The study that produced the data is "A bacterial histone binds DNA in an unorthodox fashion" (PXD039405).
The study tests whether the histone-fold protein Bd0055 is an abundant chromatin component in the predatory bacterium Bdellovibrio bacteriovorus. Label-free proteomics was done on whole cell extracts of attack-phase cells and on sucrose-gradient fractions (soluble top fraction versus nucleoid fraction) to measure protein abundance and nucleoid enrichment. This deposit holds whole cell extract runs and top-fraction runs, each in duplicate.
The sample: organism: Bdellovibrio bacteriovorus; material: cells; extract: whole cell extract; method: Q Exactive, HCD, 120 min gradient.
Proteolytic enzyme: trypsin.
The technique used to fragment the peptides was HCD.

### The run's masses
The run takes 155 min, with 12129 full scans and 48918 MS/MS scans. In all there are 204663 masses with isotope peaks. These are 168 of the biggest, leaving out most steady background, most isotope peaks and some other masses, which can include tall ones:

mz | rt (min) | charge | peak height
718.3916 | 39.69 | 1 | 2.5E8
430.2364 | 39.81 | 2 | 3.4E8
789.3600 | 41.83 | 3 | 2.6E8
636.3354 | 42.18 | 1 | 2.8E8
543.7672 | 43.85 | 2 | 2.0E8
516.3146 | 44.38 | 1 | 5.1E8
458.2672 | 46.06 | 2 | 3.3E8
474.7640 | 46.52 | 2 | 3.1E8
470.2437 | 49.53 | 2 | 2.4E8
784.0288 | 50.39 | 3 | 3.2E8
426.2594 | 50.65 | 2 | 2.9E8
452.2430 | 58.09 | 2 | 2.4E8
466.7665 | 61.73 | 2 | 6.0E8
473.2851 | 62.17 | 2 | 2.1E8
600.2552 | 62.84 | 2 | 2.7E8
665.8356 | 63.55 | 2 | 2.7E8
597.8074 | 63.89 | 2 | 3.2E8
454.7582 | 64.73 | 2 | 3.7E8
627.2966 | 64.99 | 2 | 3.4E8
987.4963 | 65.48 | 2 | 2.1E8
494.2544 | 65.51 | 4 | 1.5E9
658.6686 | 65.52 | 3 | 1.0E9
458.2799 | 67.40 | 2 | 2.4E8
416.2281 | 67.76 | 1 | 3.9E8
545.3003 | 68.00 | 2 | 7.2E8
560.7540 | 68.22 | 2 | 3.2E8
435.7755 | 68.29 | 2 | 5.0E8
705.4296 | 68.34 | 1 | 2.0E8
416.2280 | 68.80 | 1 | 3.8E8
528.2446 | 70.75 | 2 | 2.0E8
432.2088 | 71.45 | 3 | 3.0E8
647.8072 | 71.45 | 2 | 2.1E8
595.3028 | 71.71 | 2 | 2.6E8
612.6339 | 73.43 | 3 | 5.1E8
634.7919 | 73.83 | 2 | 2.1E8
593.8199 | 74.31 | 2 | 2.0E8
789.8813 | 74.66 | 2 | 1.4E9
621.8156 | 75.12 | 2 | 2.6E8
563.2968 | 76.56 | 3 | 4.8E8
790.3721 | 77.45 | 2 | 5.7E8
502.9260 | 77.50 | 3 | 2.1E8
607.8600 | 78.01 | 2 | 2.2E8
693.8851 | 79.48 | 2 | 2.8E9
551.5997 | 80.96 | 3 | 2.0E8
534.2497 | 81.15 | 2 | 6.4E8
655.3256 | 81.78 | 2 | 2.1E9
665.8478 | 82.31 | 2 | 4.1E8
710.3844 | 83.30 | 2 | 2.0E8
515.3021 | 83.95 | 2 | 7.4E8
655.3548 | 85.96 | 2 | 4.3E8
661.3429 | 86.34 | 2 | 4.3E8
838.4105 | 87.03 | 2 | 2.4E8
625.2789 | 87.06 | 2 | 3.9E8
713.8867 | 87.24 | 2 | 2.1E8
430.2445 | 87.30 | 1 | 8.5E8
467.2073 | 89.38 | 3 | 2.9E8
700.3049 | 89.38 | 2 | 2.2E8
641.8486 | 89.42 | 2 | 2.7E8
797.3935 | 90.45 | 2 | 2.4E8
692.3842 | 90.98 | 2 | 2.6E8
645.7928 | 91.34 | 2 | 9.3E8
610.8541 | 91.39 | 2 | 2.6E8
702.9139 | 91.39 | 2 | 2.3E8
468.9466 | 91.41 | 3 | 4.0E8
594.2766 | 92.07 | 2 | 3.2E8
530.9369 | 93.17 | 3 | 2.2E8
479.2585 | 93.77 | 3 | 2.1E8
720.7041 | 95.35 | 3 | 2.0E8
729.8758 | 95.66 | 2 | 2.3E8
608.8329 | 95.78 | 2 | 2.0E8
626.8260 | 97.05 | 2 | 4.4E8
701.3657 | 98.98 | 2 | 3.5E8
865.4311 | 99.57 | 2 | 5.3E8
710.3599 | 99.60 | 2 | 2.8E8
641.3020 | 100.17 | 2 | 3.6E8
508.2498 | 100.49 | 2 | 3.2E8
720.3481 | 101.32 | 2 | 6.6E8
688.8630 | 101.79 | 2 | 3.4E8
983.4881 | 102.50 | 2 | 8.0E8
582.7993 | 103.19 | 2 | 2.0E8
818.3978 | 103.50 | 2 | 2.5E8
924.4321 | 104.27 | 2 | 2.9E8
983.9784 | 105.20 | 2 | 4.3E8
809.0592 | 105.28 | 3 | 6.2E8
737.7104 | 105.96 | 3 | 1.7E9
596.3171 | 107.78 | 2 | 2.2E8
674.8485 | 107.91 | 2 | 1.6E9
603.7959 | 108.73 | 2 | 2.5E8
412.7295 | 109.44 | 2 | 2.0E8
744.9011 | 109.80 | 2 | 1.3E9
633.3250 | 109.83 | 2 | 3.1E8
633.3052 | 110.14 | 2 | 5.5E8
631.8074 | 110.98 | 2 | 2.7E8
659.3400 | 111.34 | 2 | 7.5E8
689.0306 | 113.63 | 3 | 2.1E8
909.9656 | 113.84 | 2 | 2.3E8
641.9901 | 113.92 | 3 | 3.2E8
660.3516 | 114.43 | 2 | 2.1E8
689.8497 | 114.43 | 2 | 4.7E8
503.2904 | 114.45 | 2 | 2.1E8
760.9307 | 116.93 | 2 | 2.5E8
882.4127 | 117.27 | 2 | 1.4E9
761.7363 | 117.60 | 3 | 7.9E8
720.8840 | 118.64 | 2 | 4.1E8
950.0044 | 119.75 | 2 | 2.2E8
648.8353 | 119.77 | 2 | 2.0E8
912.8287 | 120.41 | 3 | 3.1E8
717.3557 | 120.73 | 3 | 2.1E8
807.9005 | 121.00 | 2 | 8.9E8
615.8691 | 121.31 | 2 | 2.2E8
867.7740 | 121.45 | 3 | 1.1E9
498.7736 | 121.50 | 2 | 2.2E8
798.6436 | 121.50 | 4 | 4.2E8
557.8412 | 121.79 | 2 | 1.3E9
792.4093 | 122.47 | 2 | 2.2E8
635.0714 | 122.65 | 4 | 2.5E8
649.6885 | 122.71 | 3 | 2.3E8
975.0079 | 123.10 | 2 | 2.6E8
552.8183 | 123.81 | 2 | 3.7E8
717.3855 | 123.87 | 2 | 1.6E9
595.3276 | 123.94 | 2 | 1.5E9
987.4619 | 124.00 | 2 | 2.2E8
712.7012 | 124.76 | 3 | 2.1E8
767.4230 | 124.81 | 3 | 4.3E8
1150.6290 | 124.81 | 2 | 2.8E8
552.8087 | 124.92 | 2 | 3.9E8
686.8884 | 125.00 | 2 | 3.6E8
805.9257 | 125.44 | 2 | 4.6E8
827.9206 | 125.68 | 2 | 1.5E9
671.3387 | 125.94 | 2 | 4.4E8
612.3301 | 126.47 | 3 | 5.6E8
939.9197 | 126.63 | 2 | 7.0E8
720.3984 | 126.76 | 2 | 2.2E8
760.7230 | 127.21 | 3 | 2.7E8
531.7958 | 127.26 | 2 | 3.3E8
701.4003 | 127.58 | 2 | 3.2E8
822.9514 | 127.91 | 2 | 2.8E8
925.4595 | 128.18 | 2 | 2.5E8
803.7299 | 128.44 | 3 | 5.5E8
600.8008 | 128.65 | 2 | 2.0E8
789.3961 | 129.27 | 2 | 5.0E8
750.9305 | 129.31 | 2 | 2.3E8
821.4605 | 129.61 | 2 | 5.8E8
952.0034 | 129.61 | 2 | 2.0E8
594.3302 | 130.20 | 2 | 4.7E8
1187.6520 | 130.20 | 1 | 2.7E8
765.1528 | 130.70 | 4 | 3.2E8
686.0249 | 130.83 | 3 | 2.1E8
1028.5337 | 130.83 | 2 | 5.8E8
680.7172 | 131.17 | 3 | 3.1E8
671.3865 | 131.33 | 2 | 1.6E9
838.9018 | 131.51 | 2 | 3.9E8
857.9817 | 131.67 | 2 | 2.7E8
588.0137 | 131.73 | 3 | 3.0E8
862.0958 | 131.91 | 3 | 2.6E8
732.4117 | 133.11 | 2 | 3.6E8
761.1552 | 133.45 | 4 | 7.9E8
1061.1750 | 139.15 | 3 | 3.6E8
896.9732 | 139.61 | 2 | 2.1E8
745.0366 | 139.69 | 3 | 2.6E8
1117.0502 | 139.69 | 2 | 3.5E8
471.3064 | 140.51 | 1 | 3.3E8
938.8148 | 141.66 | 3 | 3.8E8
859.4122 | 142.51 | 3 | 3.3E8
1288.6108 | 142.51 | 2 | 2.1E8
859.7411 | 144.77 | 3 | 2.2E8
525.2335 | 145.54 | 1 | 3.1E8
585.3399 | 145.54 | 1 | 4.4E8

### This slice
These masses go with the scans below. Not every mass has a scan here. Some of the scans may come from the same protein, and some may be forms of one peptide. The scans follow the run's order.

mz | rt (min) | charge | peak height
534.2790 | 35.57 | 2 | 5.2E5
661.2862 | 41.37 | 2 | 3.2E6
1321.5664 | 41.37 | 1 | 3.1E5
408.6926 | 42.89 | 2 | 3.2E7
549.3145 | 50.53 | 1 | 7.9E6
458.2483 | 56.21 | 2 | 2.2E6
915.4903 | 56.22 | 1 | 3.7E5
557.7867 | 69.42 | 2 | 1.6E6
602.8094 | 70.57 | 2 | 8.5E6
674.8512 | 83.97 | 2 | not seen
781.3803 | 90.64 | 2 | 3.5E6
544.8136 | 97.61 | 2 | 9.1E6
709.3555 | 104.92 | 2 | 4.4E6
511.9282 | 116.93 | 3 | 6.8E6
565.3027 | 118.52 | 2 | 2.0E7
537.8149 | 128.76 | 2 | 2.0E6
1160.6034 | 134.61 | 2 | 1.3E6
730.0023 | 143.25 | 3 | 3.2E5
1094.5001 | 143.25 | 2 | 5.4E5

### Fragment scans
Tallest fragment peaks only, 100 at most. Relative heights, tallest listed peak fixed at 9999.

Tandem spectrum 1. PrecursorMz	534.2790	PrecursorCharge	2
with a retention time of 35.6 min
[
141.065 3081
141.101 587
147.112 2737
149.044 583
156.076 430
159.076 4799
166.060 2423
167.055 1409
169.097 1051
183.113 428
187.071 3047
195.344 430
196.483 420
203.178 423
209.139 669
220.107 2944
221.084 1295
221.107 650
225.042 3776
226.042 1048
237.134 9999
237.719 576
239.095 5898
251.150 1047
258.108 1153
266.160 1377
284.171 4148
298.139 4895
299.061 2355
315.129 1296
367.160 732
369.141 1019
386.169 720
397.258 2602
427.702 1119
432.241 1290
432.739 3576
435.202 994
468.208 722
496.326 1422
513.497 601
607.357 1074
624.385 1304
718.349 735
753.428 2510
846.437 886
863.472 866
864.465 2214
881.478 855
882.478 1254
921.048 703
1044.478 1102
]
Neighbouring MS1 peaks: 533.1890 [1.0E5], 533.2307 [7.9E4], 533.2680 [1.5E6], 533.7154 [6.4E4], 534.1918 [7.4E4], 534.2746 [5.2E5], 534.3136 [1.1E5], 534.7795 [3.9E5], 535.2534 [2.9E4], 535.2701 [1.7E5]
Peptide call: GEQEQVLHK - confident, 99%
Protein: ATP-dependent DNA helicase RecQ (recQ, Q6MP76)
What each peak is: 147.112 (y1); 159.076 (a2); 187.071 (b2); 266.160 (y2-H2O); 284.171 (y2); 315.129 (b3); 386.169 (internal QEQ); 397.258 (y3); 432.241 (y7-H2O++); 432.739 (y7-NH3++); 496.326 (y4); 607.357 (y5-NH3); 624.385 (y5); 753.428 (y6); 863.472 (y7-H2O); 864.465 (y7-NH3); 881.478 (y7)

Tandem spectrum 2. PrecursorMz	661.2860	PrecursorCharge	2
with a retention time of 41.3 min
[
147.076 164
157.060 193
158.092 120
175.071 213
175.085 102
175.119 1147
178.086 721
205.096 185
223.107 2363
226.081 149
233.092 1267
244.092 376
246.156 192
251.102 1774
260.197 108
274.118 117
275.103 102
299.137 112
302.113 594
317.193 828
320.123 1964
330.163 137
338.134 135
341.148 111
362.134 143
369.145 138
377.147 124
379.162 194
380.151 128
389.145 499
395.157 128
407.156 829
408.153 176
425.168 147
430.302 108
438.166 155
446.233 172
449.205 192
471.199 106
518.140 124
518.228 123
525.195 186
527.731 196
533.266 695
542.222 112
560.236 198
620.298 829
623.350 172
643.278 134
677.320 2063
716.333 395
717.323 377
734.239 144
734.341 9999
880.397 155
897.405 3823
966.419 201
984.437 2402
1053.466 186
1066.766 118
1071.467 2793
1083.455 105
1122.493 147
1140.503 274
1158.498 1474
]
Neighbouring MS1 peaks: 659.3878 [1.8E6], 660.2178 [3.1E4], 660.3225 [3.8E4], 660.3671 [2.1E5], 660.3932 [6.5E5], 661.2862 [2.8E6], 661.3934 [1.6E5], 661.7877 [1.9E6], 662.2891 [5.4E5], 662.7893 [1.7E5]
Peptide call: YSSSYGGSSEAAR - confident, 99%
Protein: HTH cro/C1-type domain-containing protein (Bd1885, Q6MLW8)
What each peak is: 147.076 (internal SS-CO); 157.060 (internal SS-H2O); 158.092 (y1-NH3); 175.071 (internal SS); 175.119 (y1); 223.107 (a2); 233.092 (b2-H2O); 246.156 (y2); 251.102 (b2); 317.193 (y3); 320.123 (b3-H2O); 338.134 (b3); 395.157 (internal SSYG); 407.156 (b4-H2O); 425.168 (b4); 446.233 (y4); 449.205 (y9++); 533.266 (y5); 620.298 (y6); 677.320 (y7); 716.333 (y8-H2O); 734.341 (y8); 897.405 (y9); 966.419 (y10-H2O); 984.437 (y10); 1053.466 (y11-H2O); 1071.467 (y11); 1158.498 (y12)

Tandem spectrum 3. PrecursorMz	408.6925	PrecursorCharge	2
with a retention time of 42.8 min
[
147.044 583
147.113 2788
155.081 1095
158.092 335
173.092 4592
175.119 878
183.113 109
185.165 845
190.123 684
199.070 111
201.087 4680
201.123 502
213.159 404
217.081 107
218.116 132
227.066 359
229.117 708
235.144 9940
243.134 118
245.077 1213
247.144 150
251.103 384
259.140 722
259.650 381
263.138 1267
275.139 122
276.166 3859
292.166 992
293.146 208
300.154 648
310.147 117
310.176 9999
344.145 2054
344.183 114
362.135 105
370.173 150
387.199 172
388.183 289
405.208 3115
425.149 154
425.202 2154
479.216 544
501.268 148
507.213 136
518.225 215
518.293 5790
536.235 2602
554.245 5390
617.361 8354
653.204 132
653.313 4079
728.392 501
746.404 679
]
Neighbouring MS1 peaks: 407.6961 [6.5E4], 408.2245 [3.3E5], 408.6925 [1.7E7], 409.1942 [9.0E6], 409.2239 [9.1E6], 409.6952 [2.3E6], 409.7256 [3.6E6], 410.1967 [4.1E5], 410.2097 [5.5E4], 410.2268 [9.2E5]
Peptide call: unknown

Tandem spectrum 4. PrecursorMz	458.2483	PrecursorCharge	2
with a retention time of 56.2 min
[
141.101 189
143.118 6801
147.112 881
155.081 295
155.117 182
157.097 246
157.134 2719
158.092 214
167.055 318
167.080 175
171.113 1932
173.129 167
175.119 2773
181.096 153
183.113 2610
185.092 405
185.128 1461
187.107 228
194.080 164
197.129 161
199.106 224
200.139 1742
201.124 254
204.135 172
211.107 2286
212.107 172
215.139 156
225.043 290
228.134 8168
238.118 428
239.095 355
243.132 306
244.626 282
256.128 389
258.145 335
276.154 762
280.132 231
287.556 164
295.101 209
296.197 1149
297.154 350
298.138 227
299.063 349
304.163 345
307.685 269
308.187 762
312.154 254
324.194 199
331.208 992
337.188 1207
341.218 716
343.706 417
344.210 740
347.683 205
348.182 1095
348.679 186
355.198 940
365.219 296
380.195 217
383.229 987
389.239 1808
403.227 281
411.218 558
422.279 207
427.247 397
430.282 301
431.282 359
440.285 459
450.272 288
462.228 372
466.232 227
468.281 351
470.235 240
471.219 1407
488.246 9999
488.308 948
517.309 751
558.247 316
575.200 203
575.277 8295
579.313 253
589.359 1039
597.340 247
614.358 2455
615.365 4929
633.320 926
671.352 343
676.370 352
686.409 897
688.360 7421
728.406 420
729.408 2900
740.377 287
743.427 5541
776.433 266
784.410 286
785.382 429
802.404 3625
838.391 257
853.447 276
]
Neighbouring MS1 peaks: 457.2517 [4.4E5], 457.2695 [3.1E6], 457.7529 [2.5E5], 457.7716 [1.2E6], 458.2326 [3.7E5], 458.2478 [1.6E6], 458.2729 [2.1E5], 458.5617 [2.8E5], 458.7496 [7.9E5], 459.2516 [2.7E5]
Peptide call: LNLSPSER - confident, 99%
Protein: HTH cro/C1-type domain-containing protein (Bd1885, Q6MLW8)
What each peak is: 157.097 (internal SP-CO); 158.092 (y1-NH3); 167.080 (internal SP-H2O); 173.129 (internal LS-CO); 175.119 (y1); 183.113 (internal LS-H2O); 185.092 (internal SP); 200.139 (a2); 201.124 (internal LS); 211.107 (b2-NH3); 212.107 (b2-NH3 iso1); 228.134 (b2); 244.626 (y4++); 304.163 (y2); 324.194 (b3-NH3); 341.218 (b3); 411.218 (b4-NH3); 470.235 (y4-H2O); 471.219 (y4-NH3); 488.246 (y4); 558.247 (y5-NH3); 575.277 (y5); 688.360 (y6); 785.382 (y7-NH3); 802.404 (y7)

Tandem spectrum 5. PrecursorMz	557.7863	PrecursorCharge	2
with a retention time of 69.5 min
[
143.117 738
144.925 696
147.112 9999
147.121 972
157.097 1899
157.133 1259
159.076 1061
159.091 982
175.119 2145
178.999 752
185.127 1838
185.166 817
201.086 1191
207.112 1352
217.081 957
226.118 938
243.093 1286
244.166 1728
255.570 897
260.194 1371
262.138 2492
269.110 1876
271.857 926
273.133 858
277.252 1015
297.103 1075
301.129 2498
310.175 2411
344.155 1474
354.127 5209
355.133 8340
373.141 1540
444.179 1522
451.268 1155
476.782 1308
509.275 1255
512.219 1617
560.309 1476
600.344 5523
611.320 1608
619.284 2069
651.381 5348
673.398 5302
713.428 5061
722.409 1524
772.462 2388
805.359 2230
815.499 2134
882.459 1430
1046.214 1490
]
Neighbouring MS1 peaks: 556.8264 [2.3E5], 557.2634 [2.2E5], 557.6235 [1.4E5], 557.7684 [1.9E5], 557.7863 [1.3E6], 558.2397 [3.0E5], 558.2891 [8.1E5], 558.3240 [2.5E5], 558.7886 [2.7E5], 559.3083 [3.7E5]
Peptide call: unidentified

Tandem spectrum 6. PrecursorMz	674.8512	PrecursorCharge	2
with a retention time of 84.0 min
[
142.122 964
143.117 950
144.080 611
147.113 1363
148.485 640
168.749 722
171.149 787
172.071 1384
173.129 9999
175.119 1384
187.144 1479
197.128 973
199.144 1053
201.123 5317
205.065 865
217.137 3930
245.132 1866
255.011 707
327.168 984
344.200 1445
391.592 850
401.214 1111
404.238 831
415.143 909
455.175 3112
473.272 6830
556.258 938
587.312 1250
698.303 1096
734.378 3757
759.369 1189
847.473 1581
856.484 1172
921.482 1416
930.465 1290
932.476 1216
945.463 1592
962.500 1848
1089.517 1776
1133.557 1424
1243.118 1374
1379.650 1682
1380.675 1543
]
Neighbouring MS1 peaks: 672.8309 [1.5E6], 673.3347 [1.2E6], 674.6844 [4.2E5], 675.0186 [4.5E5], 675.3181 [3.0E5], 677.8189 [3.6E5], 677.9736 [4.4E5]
Peptide call: unknown

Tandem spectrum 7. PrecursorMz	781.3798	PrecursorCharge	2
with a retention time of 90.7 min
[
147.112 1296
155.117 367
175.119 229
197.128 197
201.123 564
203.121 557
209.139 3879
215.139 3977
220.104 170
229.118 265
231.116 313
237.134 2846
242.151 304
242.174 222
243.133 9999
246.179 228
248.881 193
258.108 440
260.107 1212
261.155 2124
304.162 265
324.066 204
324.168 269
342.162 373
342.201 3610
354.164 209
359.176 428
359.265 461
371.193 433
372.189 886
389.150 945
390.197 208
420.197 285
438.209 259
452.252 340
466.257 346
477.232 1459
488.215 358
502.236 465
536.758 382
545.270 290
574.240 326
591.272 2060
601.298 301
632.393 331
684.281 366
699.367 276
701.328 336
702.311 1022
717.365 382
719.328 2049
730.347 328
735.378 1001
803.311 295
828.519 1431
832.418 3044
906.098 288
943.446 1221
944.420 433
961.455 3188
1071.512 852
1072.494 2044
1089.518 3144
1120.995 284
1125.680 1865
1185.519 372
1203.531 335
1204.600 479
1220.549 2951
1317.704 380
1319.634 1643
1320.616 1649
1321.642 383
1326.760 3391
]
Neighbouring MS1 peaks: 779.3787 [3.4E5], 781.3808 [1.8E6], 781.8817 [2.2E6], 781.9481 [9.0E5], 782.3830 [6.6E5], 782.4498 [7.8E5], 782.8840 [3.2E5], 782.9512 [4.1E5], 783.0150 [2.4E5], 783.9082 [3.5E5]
Peptide call: LEVMQELQNSENK - confident, 99%
Protein: HTH cro/C1-type domain-containing protein (Bd1885, Q6MLW8)
What each peak is: 147.112 (y1); 201.123 (internal EV-CO); 203.121 (internal VM-CO); 215.139 (a2); 229.118 (internal EV); 231.116 (internal VM); 242.151 (internal LQ); 243.133 (b2); 258.108 (internal QE); 260.107 (internal MQ); 261.155 (y2); 342.201 (b3); 359.176 (internal VMQ); 371.193 (internal QEL); 372.189 (y3-H2O); 389.150 (internal MQE); 390.197 (y3); 477.232 (y4); 488.215 (internal EVMQ); 536.758 (y9-NH3++); 545.270 (y9++); 574.240 (y5-NH3); 591.272 (y5); 601.298 (b5); 701.328 (y6-H2O); 702.311 (y6-NH3); 719.328 (y6); 730.347 (b6); 832.418 (y7); 943.446 (y8-H2O); 944.420 (y8-NH3); 961.455 (y8); 1071.512 (y9-H2O); 1072.494 (y9-NH3); 1089.518 (y9); 1203.531 (y10-NH3); 1220.549 (y10); 1319.634 (y11)
Looks chimeric with: HVSNPLSPVSSVLVK, charge 2, m/z 781.95; its peaks: 237.134 (b2); 246.179 (y2); 324.168 (b3); 359.265 (y3); 438.209 (b4); 632.393 (y6); 735.378 (b7); 828.519 (y8); 1125.680 (y11); 1317.704 (b13); 1326.760 (y13)

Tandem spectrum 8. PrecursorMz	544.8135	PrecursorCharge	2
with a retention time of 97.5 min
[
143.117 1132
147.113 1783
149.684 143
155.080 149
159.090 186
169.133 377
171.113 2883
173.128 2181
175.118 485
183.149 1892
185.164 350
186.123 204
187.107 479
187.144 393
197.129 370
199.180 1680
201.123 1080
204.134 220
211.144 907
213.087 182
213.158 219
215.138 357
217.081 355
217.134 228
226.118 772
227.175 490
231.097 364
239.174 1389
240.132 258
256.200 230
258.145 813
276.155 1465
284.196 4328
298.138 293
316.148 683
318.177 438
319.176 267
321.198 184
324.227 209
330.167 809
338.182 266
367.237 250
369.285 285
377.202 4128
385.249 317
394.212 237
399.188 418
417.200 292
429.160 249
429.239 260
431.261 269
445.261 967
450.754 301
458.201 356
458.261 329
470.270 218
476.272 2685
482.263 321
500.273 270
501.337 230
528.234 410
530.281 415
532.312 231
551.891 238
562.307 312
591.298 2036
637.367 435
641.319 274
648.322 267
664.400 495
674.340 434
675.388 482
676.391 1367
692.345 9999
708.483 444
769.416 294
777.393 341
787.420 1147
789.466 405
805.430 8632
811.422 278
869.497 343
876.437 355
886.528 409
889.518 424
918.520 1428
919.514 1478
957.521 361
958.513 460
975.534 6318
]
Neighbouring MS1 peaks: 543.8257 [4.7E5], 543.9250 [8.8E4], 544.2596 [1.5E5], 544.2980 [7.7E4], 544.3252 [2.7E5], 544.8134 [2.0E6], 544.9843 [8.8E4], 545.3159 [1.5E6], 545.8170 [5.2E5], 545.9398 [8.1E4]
Peptide call: LGLLTDVTEK - confident, 99%
Protein: HTH cro/C1-type domain-containing protein (Bd1885, Q6MLW8)
What each peak is: 143.117 (a2); 147.113 (y1); 171.113 (b2); 173.128 (internal VT-CO); 187.144 (internal LT-CO); 197.129 (internal LT-H2O); 199.180 (internal LL-CO); 201.123 (internal VT); 213.087 (internal TE-H2O); 215.138 (internal LT); 217.081 (internal TD); 227.175 (internal LL); 231.097 (internal TE); 256.200 (a3); 258.145 (y2-H2O); 276.155 (y2); 284.196 (b3); 298.138 (internal TDV-H2O); 316.148 (internal TDV); 330.167 (internal LTD); 377.202 (y3); 394.212 (y7-H2O++); 417.200 (internal TDVT); 450.754 (y8-H2O++); 458.261 (y4-H2O); 476.272 (y4); 591.298 (y5); 674.340 (y6-H2O); 692.345 (y6); 787.420 (y7-H2O); 805.430 (y7); 918.520 (y8); 957.521 (y9-H2O); 958.513 (y9-NH3); 975.534 (y9)

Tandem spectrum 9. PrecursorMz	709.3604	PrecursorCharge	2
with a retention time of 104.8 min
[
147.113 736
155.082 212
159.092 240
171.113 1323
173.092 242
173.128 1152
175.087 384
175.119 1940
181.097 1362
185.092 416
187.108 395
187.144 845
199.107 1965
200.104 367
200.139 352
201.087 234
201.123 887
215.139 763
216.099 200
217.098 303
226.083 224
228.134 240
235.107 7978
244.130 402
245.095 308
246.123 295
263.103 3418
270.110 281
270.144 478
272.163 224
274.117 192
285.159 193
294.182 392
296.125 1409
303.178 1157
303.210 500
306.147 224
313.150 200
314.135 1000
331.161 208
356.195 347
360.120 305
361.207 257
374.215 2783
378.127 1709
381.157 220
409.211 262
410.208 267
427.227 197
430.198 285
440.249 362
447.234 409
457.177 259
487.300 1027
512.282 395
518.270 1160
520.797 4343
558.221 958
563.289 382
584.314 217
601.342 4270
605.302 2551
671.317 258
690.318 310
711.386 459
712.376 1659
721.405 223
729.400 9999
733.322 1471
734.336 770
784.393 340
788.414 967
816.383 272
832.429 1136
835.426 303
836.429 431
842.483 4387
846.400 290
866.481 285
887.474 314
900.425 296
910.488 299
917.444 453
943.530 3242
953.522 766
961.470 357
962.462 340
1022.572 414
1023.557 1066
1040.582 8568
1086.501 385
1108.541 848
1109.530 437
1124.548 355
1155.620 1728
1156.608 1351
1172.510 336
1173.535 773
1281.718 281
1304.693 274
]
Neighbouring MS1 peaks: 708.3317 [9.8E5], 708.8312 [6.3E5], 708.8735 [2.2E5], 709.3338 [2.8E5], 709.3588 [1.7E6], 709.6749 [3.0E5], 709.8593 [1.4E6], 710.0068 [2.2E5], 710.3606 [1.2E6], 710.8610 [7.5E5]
Peptide call: DFDPTIQNIAQR - confident, 99%
Protein: HTH cro/C1-type domain-containing protein (Bd1885, Q6MLW8)
What each peak is: 171.113 (internal PT-CO); 175.119 (y1); 181.097 (internal PT-H2O); 187.144 (internal TI-CO); 199.107 (internal PT); 200.104 (internal AQ); 200.139 (internal NI-CO); 215.139 (internal TI); 228.134 (internal NI); 235.107 (a2); 245.095 (b2-H2O); 263.103 (b2); 296.125 (internal DPT-H2O); 303.178 (y2); 314.135 (internal DPT); 356.195 (internal IQN); 360.120 (b3-H2O); 374.215 (y3); 378.127 (b3); 427.227 (internal QNIA); 440.249 (internal PTIQ); 457.177 (b4-H2O); 487.300 (y4); 512.282 (y9-NH3++); 520.797 (y9++); 558.221 (b5-H2O); 584.314 (y5-NH3); 601.342 (y5); 712.376 (y6-NH3); 729.400 (y6); 842.483 (y7); 943.530 (y8); 1022.572 (y9-H2O); 1023.557 (y9-NH3); 1040.582 (y9); 1155.620 (y10)

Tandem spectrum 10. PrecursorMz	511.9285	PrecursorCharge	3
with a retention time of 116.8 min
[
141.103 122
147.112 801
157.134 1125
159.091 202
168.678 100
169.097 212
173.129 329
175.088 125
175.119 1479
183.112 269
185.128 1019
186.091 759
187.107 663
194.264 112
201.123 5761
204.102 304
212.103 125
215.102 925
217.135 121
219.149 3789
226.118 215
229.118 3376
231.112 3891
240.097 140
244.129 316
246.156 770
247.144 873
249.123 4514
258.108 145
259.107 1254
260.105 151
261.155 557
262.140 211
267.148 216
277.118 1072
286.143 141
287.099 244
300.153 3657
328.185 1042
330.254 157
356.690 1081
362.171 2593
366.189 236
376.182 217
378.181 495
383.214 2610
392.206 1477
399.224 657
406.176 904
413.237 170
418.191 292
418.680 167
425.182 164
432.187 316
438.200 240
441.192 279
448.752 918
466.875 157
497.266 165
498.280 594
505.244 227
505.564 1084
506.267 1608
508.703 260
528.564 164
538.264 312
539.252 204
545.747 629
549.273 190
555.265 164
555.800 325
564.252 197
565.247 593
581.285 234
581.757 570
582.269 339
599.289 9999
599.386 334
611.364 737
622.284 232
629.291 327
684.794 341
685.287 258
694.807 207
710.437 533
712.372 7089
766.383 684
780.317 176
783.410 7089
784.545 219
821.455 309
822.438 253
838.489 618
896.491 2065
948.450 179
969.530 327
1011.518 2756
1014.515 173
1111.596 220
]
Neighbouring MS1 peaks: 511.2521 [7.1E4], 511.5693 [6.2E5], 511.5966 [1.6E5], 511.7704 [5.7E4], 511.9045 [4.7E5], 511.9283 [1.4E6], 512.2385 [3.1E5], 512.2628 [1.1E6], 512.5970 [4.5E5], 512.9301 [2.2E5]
Peptide call: EFFVDLALSEHAR - confident, 99%
Protein: HTH cro/C1-type domain-containing protein (Bd1885, Q6MLW8)
What each peak is: 157.134 (internal LA-CO); 173.129 (internal LS-CO); 175.119 (y1); 183.112 (internal LS-H2O); 185.128 (internal LA); 187.107 (internal VD-CO); 201.123 (internal LS); 215.102 (internal VD); 219.149 (internal FV-CO); 229.118 (internal DL); 246.156 (y2); 247.144 (internal FV); 249.123 (a2); 259.107 (b2-H2O); 277.118 (b2); 300.153 (y5++); 328.185 (internal VDL); 356.690 (y6++); 362.171 (internal FVD); 366.189 (y3-NH3); 383.214 (y3); 392.206 (y7++); 399.224 (internal VDLA); 406.176 (b3-H2O); 413.237 (internal DLAL); 448.752 (y8++); 505.244 (b4-H2O); 506.267 (y9++); 555.800 (y10++); 581.285 (y5-H2O); 582.269 (y5-NH3); 599.289 (y5); 712.372 (y6); 766.383 (y7-NH3); 783.410 (y7); 896.491 (y8); 1011.518 (y9)

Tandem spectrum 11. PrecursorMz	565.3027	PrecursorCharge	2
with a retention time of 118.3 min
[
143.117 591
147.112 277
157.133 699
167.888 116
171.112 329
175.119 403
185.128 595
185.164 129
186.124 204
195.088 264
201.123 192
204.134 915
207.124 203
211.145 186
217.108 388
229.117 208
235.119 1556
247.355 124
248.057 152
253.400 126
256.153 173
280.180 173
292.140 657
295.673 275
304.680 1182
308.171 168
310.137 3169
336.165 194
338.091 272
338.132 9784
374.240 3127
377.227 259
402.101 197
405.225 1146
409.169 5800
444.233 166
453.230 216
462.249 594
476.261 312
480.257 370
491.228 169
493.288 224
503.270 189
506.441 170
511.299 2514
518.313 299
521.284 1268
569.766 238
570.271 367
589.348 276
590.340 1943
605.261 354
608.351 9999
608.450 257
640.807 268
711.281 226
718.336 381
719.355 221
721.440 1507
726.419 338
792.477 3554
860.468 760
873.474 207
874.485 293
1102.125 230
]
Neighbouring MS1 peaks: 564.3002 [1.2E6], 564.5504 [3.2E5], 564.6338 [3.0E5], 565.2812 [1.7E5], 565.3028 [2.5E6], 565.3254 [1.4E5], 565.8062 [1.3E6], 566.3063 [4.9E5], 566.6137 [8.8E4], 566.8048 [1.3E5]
Peptide call: YSSALKSAFR - fairly confident, 90%
Protein: DUF5683 domain-containing protein (LMANV2_170102, A0AAQ1SML3, Leptospira interrogans)
What each peak is: 157.133 (internal AL-CO); 175.119 (y1); 185.128 (internal AL); 295.673 (y5-H2O++); 304.680 (y5++); 310.137 (a3); 338.132 (b3); 409.169 (b4); 462.249 (y4-H2O); 480.257 (y4); 590.340 (y5-H2O); 608.351 (y5); 721.440 (y6); 792.477 (y7)

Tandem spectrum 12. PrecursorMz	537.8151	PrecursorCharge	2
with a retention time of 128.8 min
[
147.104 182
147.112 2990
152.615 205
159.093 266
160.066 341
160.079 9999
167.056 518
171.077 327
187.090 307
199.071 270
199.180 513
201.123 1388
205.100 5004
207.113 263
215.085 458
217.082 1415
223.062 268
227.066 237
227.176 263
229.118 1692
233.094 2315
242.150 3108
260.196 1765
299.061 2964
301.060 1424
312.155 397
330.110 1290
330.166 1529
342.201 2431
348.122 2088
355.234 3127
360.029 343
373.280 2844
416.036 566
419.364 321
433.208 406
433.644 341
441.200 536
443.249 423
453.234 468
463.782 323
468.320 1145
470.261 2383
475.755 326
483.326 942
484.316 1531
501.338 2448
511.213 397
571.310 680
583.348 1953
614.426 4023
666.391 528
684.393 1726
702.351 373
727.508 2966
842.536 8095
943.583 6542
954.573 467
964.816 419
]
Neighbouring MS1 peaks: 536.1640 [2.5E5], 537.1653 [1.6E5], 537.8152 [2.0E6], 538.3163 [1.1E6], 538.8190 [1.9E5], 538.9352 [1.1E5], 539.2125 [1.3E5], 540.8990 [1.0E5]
Peptide call: MTDLLQLLK - confident, 99%
Protein: ATP-dependent DNA helicase RecQ (recQ, Q6MP76)
What each peak is: 147.112 (y1); 199.071 (internal TD-H2O); 199.180 (internal LL-CO); 201.123 (internal DL-CO); 205.100 (a2); 215.085 (b2-H2O); 217.082 (internal TD); 227.176 (internal LL); 229.118 (internal DL); 233.094 (b2); 242.150 (internal LQ); 260.196 (y2); 312.155 (internal TDL-H2O); 330.110 (b3-H2O); 330.166 (internal TDL); 342.201 (internal DLL); 348.122 (b3); 355.234 (internal LLQ); 373.280 (y3); 443.249 (internal TDLL); 463.782 (y8-NH3++); 468.320 (internal LLQL); 470.261 (internal DLLQ); 483.326 (y4-H2O); 484.316 (y4-NH3); 501.338 (y4); 614.426 (y5); 702.351 (b6); 727.508 (y6); 842.536 (y7); 943.583 (y8)

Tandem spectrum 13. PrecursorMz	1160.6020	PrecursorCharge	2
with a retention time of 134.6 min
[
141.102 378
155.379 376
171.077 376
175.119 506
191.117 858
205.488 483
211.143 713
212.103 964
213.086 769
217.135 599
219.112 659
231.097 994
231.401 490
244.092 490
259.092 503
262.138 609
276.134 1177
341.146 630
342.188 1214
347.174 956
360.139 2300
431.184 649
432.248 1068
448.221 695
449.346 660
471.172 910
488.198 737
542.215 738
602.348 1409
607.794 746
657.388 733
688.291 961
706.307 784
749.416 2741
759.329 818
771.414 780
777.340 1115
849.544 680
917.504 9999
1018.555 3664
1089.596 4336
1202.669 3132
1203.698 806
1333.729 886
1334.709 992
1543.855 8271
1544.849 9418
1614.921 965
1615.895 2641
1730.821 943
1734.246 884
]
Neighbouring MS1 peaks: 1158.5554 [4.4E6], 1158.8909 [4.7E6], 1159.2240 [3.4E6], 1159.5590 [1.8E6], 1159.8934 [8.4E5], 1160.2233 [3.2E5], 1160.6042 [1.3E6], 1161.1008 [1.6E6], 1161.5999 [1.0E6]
Peptide call: AFQTEEAPLMIATPAFGLGIDK - confident, 99%
Protein: ATP-dependent DNA helicase RecQ (recQ, Q6MP76)
What each peak is: 191.117 (a2); 211.143 (internal PL); 213.086 (internal TE-H2O); 219.112 (b2); 231.097 (internal TE); 259.092 (internal EE); 262.138 (y2); 276.134 (internal FQ); 347.174 (b3); 360.139 (internal TEE); 431.184 (b4-NH3); 432.248 (y4); 448.221 (b4); 488.198 (internal QTEE); 602.348 (y6); 688.291 (b6-H2O); 706.307 (b6); 749.416 (y7); 759.329 (b7-H2O); 777.340 (b7); 917.504 (y9); 1018.555 (y10); 1089.596 (y11); 1202.669 (y12); 1333.729 (y13); 1543.855 (y15); 1544.849 (y15 iso1); 1614.921 (y16)

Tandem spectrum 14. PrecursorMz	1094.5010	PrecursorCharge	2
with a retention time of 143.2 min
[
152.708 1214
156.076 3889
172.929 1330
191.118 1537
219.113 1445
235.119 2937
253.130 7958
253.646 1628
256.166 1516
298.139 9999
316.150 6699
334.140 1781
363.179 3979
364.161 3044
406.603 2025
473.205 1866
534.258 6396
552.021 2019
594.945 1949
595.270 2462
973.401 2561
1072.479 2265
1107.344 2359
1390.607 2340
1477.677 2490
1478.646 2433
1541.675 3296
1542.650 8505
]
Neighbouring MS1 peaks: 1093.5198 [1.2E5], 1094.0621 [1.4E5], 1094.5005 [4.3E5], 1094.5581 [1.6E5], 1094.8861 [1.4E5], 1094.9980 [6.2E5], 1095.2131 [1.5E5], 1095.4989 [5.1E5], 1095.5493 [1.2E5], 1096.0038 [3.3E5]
Peptide call: DSLFALSTSFFEM(ox)TDVQPH - fairly confident, 85%
Protein: HTH cro/C1-type domain-containing protein (Bd1885, Q6MLW8)
What each peak is: 156.076 (y1); 191.118 (internal FA-CO); 219.113 (internal FA); 235.119 (y2-H2O); 253.130 (y2); 298.139 (b3-H2O); 316.150 (b3); 363.179 (y3-H2O); 364.161 (y3-NH3); 534.258 (b5); 1541.675 (y13)

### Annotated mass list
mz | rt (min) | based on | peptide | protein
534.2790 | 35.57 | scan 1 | GEQEQVLHK | recQ
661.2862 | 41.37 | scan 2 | YSSSYGGSSEAAR | HTH cro/C1-type domain-containing protein (Q6MLW8)
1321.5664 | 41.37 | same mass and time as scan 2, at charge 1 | YSSSYGGSSEAAR | HTH cro/C1-type domain-containing protein (Q6MLW8)
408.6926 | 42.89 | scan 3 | unknown | -
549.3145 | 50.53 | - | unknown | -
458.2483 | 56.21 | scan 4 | LNLSPSER | HTH cro/C1-type domain-containing protein (Q6MLW8)
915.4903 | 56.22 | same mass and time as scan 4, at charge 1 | LNLSPSER | HTH cro/C1-type domain-containing protein (Q6MLW8)
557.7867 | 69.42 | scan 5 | unknown | -
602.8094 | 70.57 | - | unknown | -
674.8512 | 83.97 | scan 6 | unknown | -
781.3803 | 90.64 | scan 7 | LEVMQELQNSENK | HTH cro/C1-type domain-containing protein (Q6MLW8)
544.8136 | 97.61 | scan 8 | LGLLTDVTEK | HTH cro/C1-type domain-containing protein (Q6MLW8)
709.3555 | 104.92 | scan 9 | DFDPTIQNIAQR | HTH cro/C1-type domain-containing protein (Q6MLW8)
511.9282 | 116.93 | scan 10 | EFFVDLALSEHAR | HTH cro/C1-type domain-containing protein (Q6MLW8)
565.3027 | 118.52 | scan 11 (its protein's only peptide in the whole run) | YSSALKSAFR | DUF5683 domain-containing protein (A0AAQ1SML3) (rests on one peptide)
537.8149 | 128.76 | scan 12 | MTDLLQLLK | recQ
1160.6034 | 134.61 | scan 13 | AFQTEEAPLMIATPAFGLGIDK | recQ
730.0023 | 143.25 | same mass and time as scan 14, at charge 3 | DSLFALSTSFFEM(ox)TDVQPH | HTH cro/C1-type domain-containing protein (Q6MLW8)
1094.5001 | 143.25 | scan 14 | DSLFALSTSFFEM(ox)TDVQPH | HTH cro/C1-type domain-containing protein (Q6MLW8)

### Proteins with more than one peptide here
- Scans 1, 12 and 13: 3 peptides of ATP-dependent DNA helicase RecQ (recQ, Q6MP76). These scans cover residues 1-9, 19-27 and 274-295 of its 478 residues.
- Scans 2, 4, 7, 8, 9, 10 and 14: 7 peptides of HTH cro/C1-type domain-containing protein (Bd1885, Q6MLW8). These scans cover residues 63-83, 129-150, 176-188 and 236-267 of its 267 residues.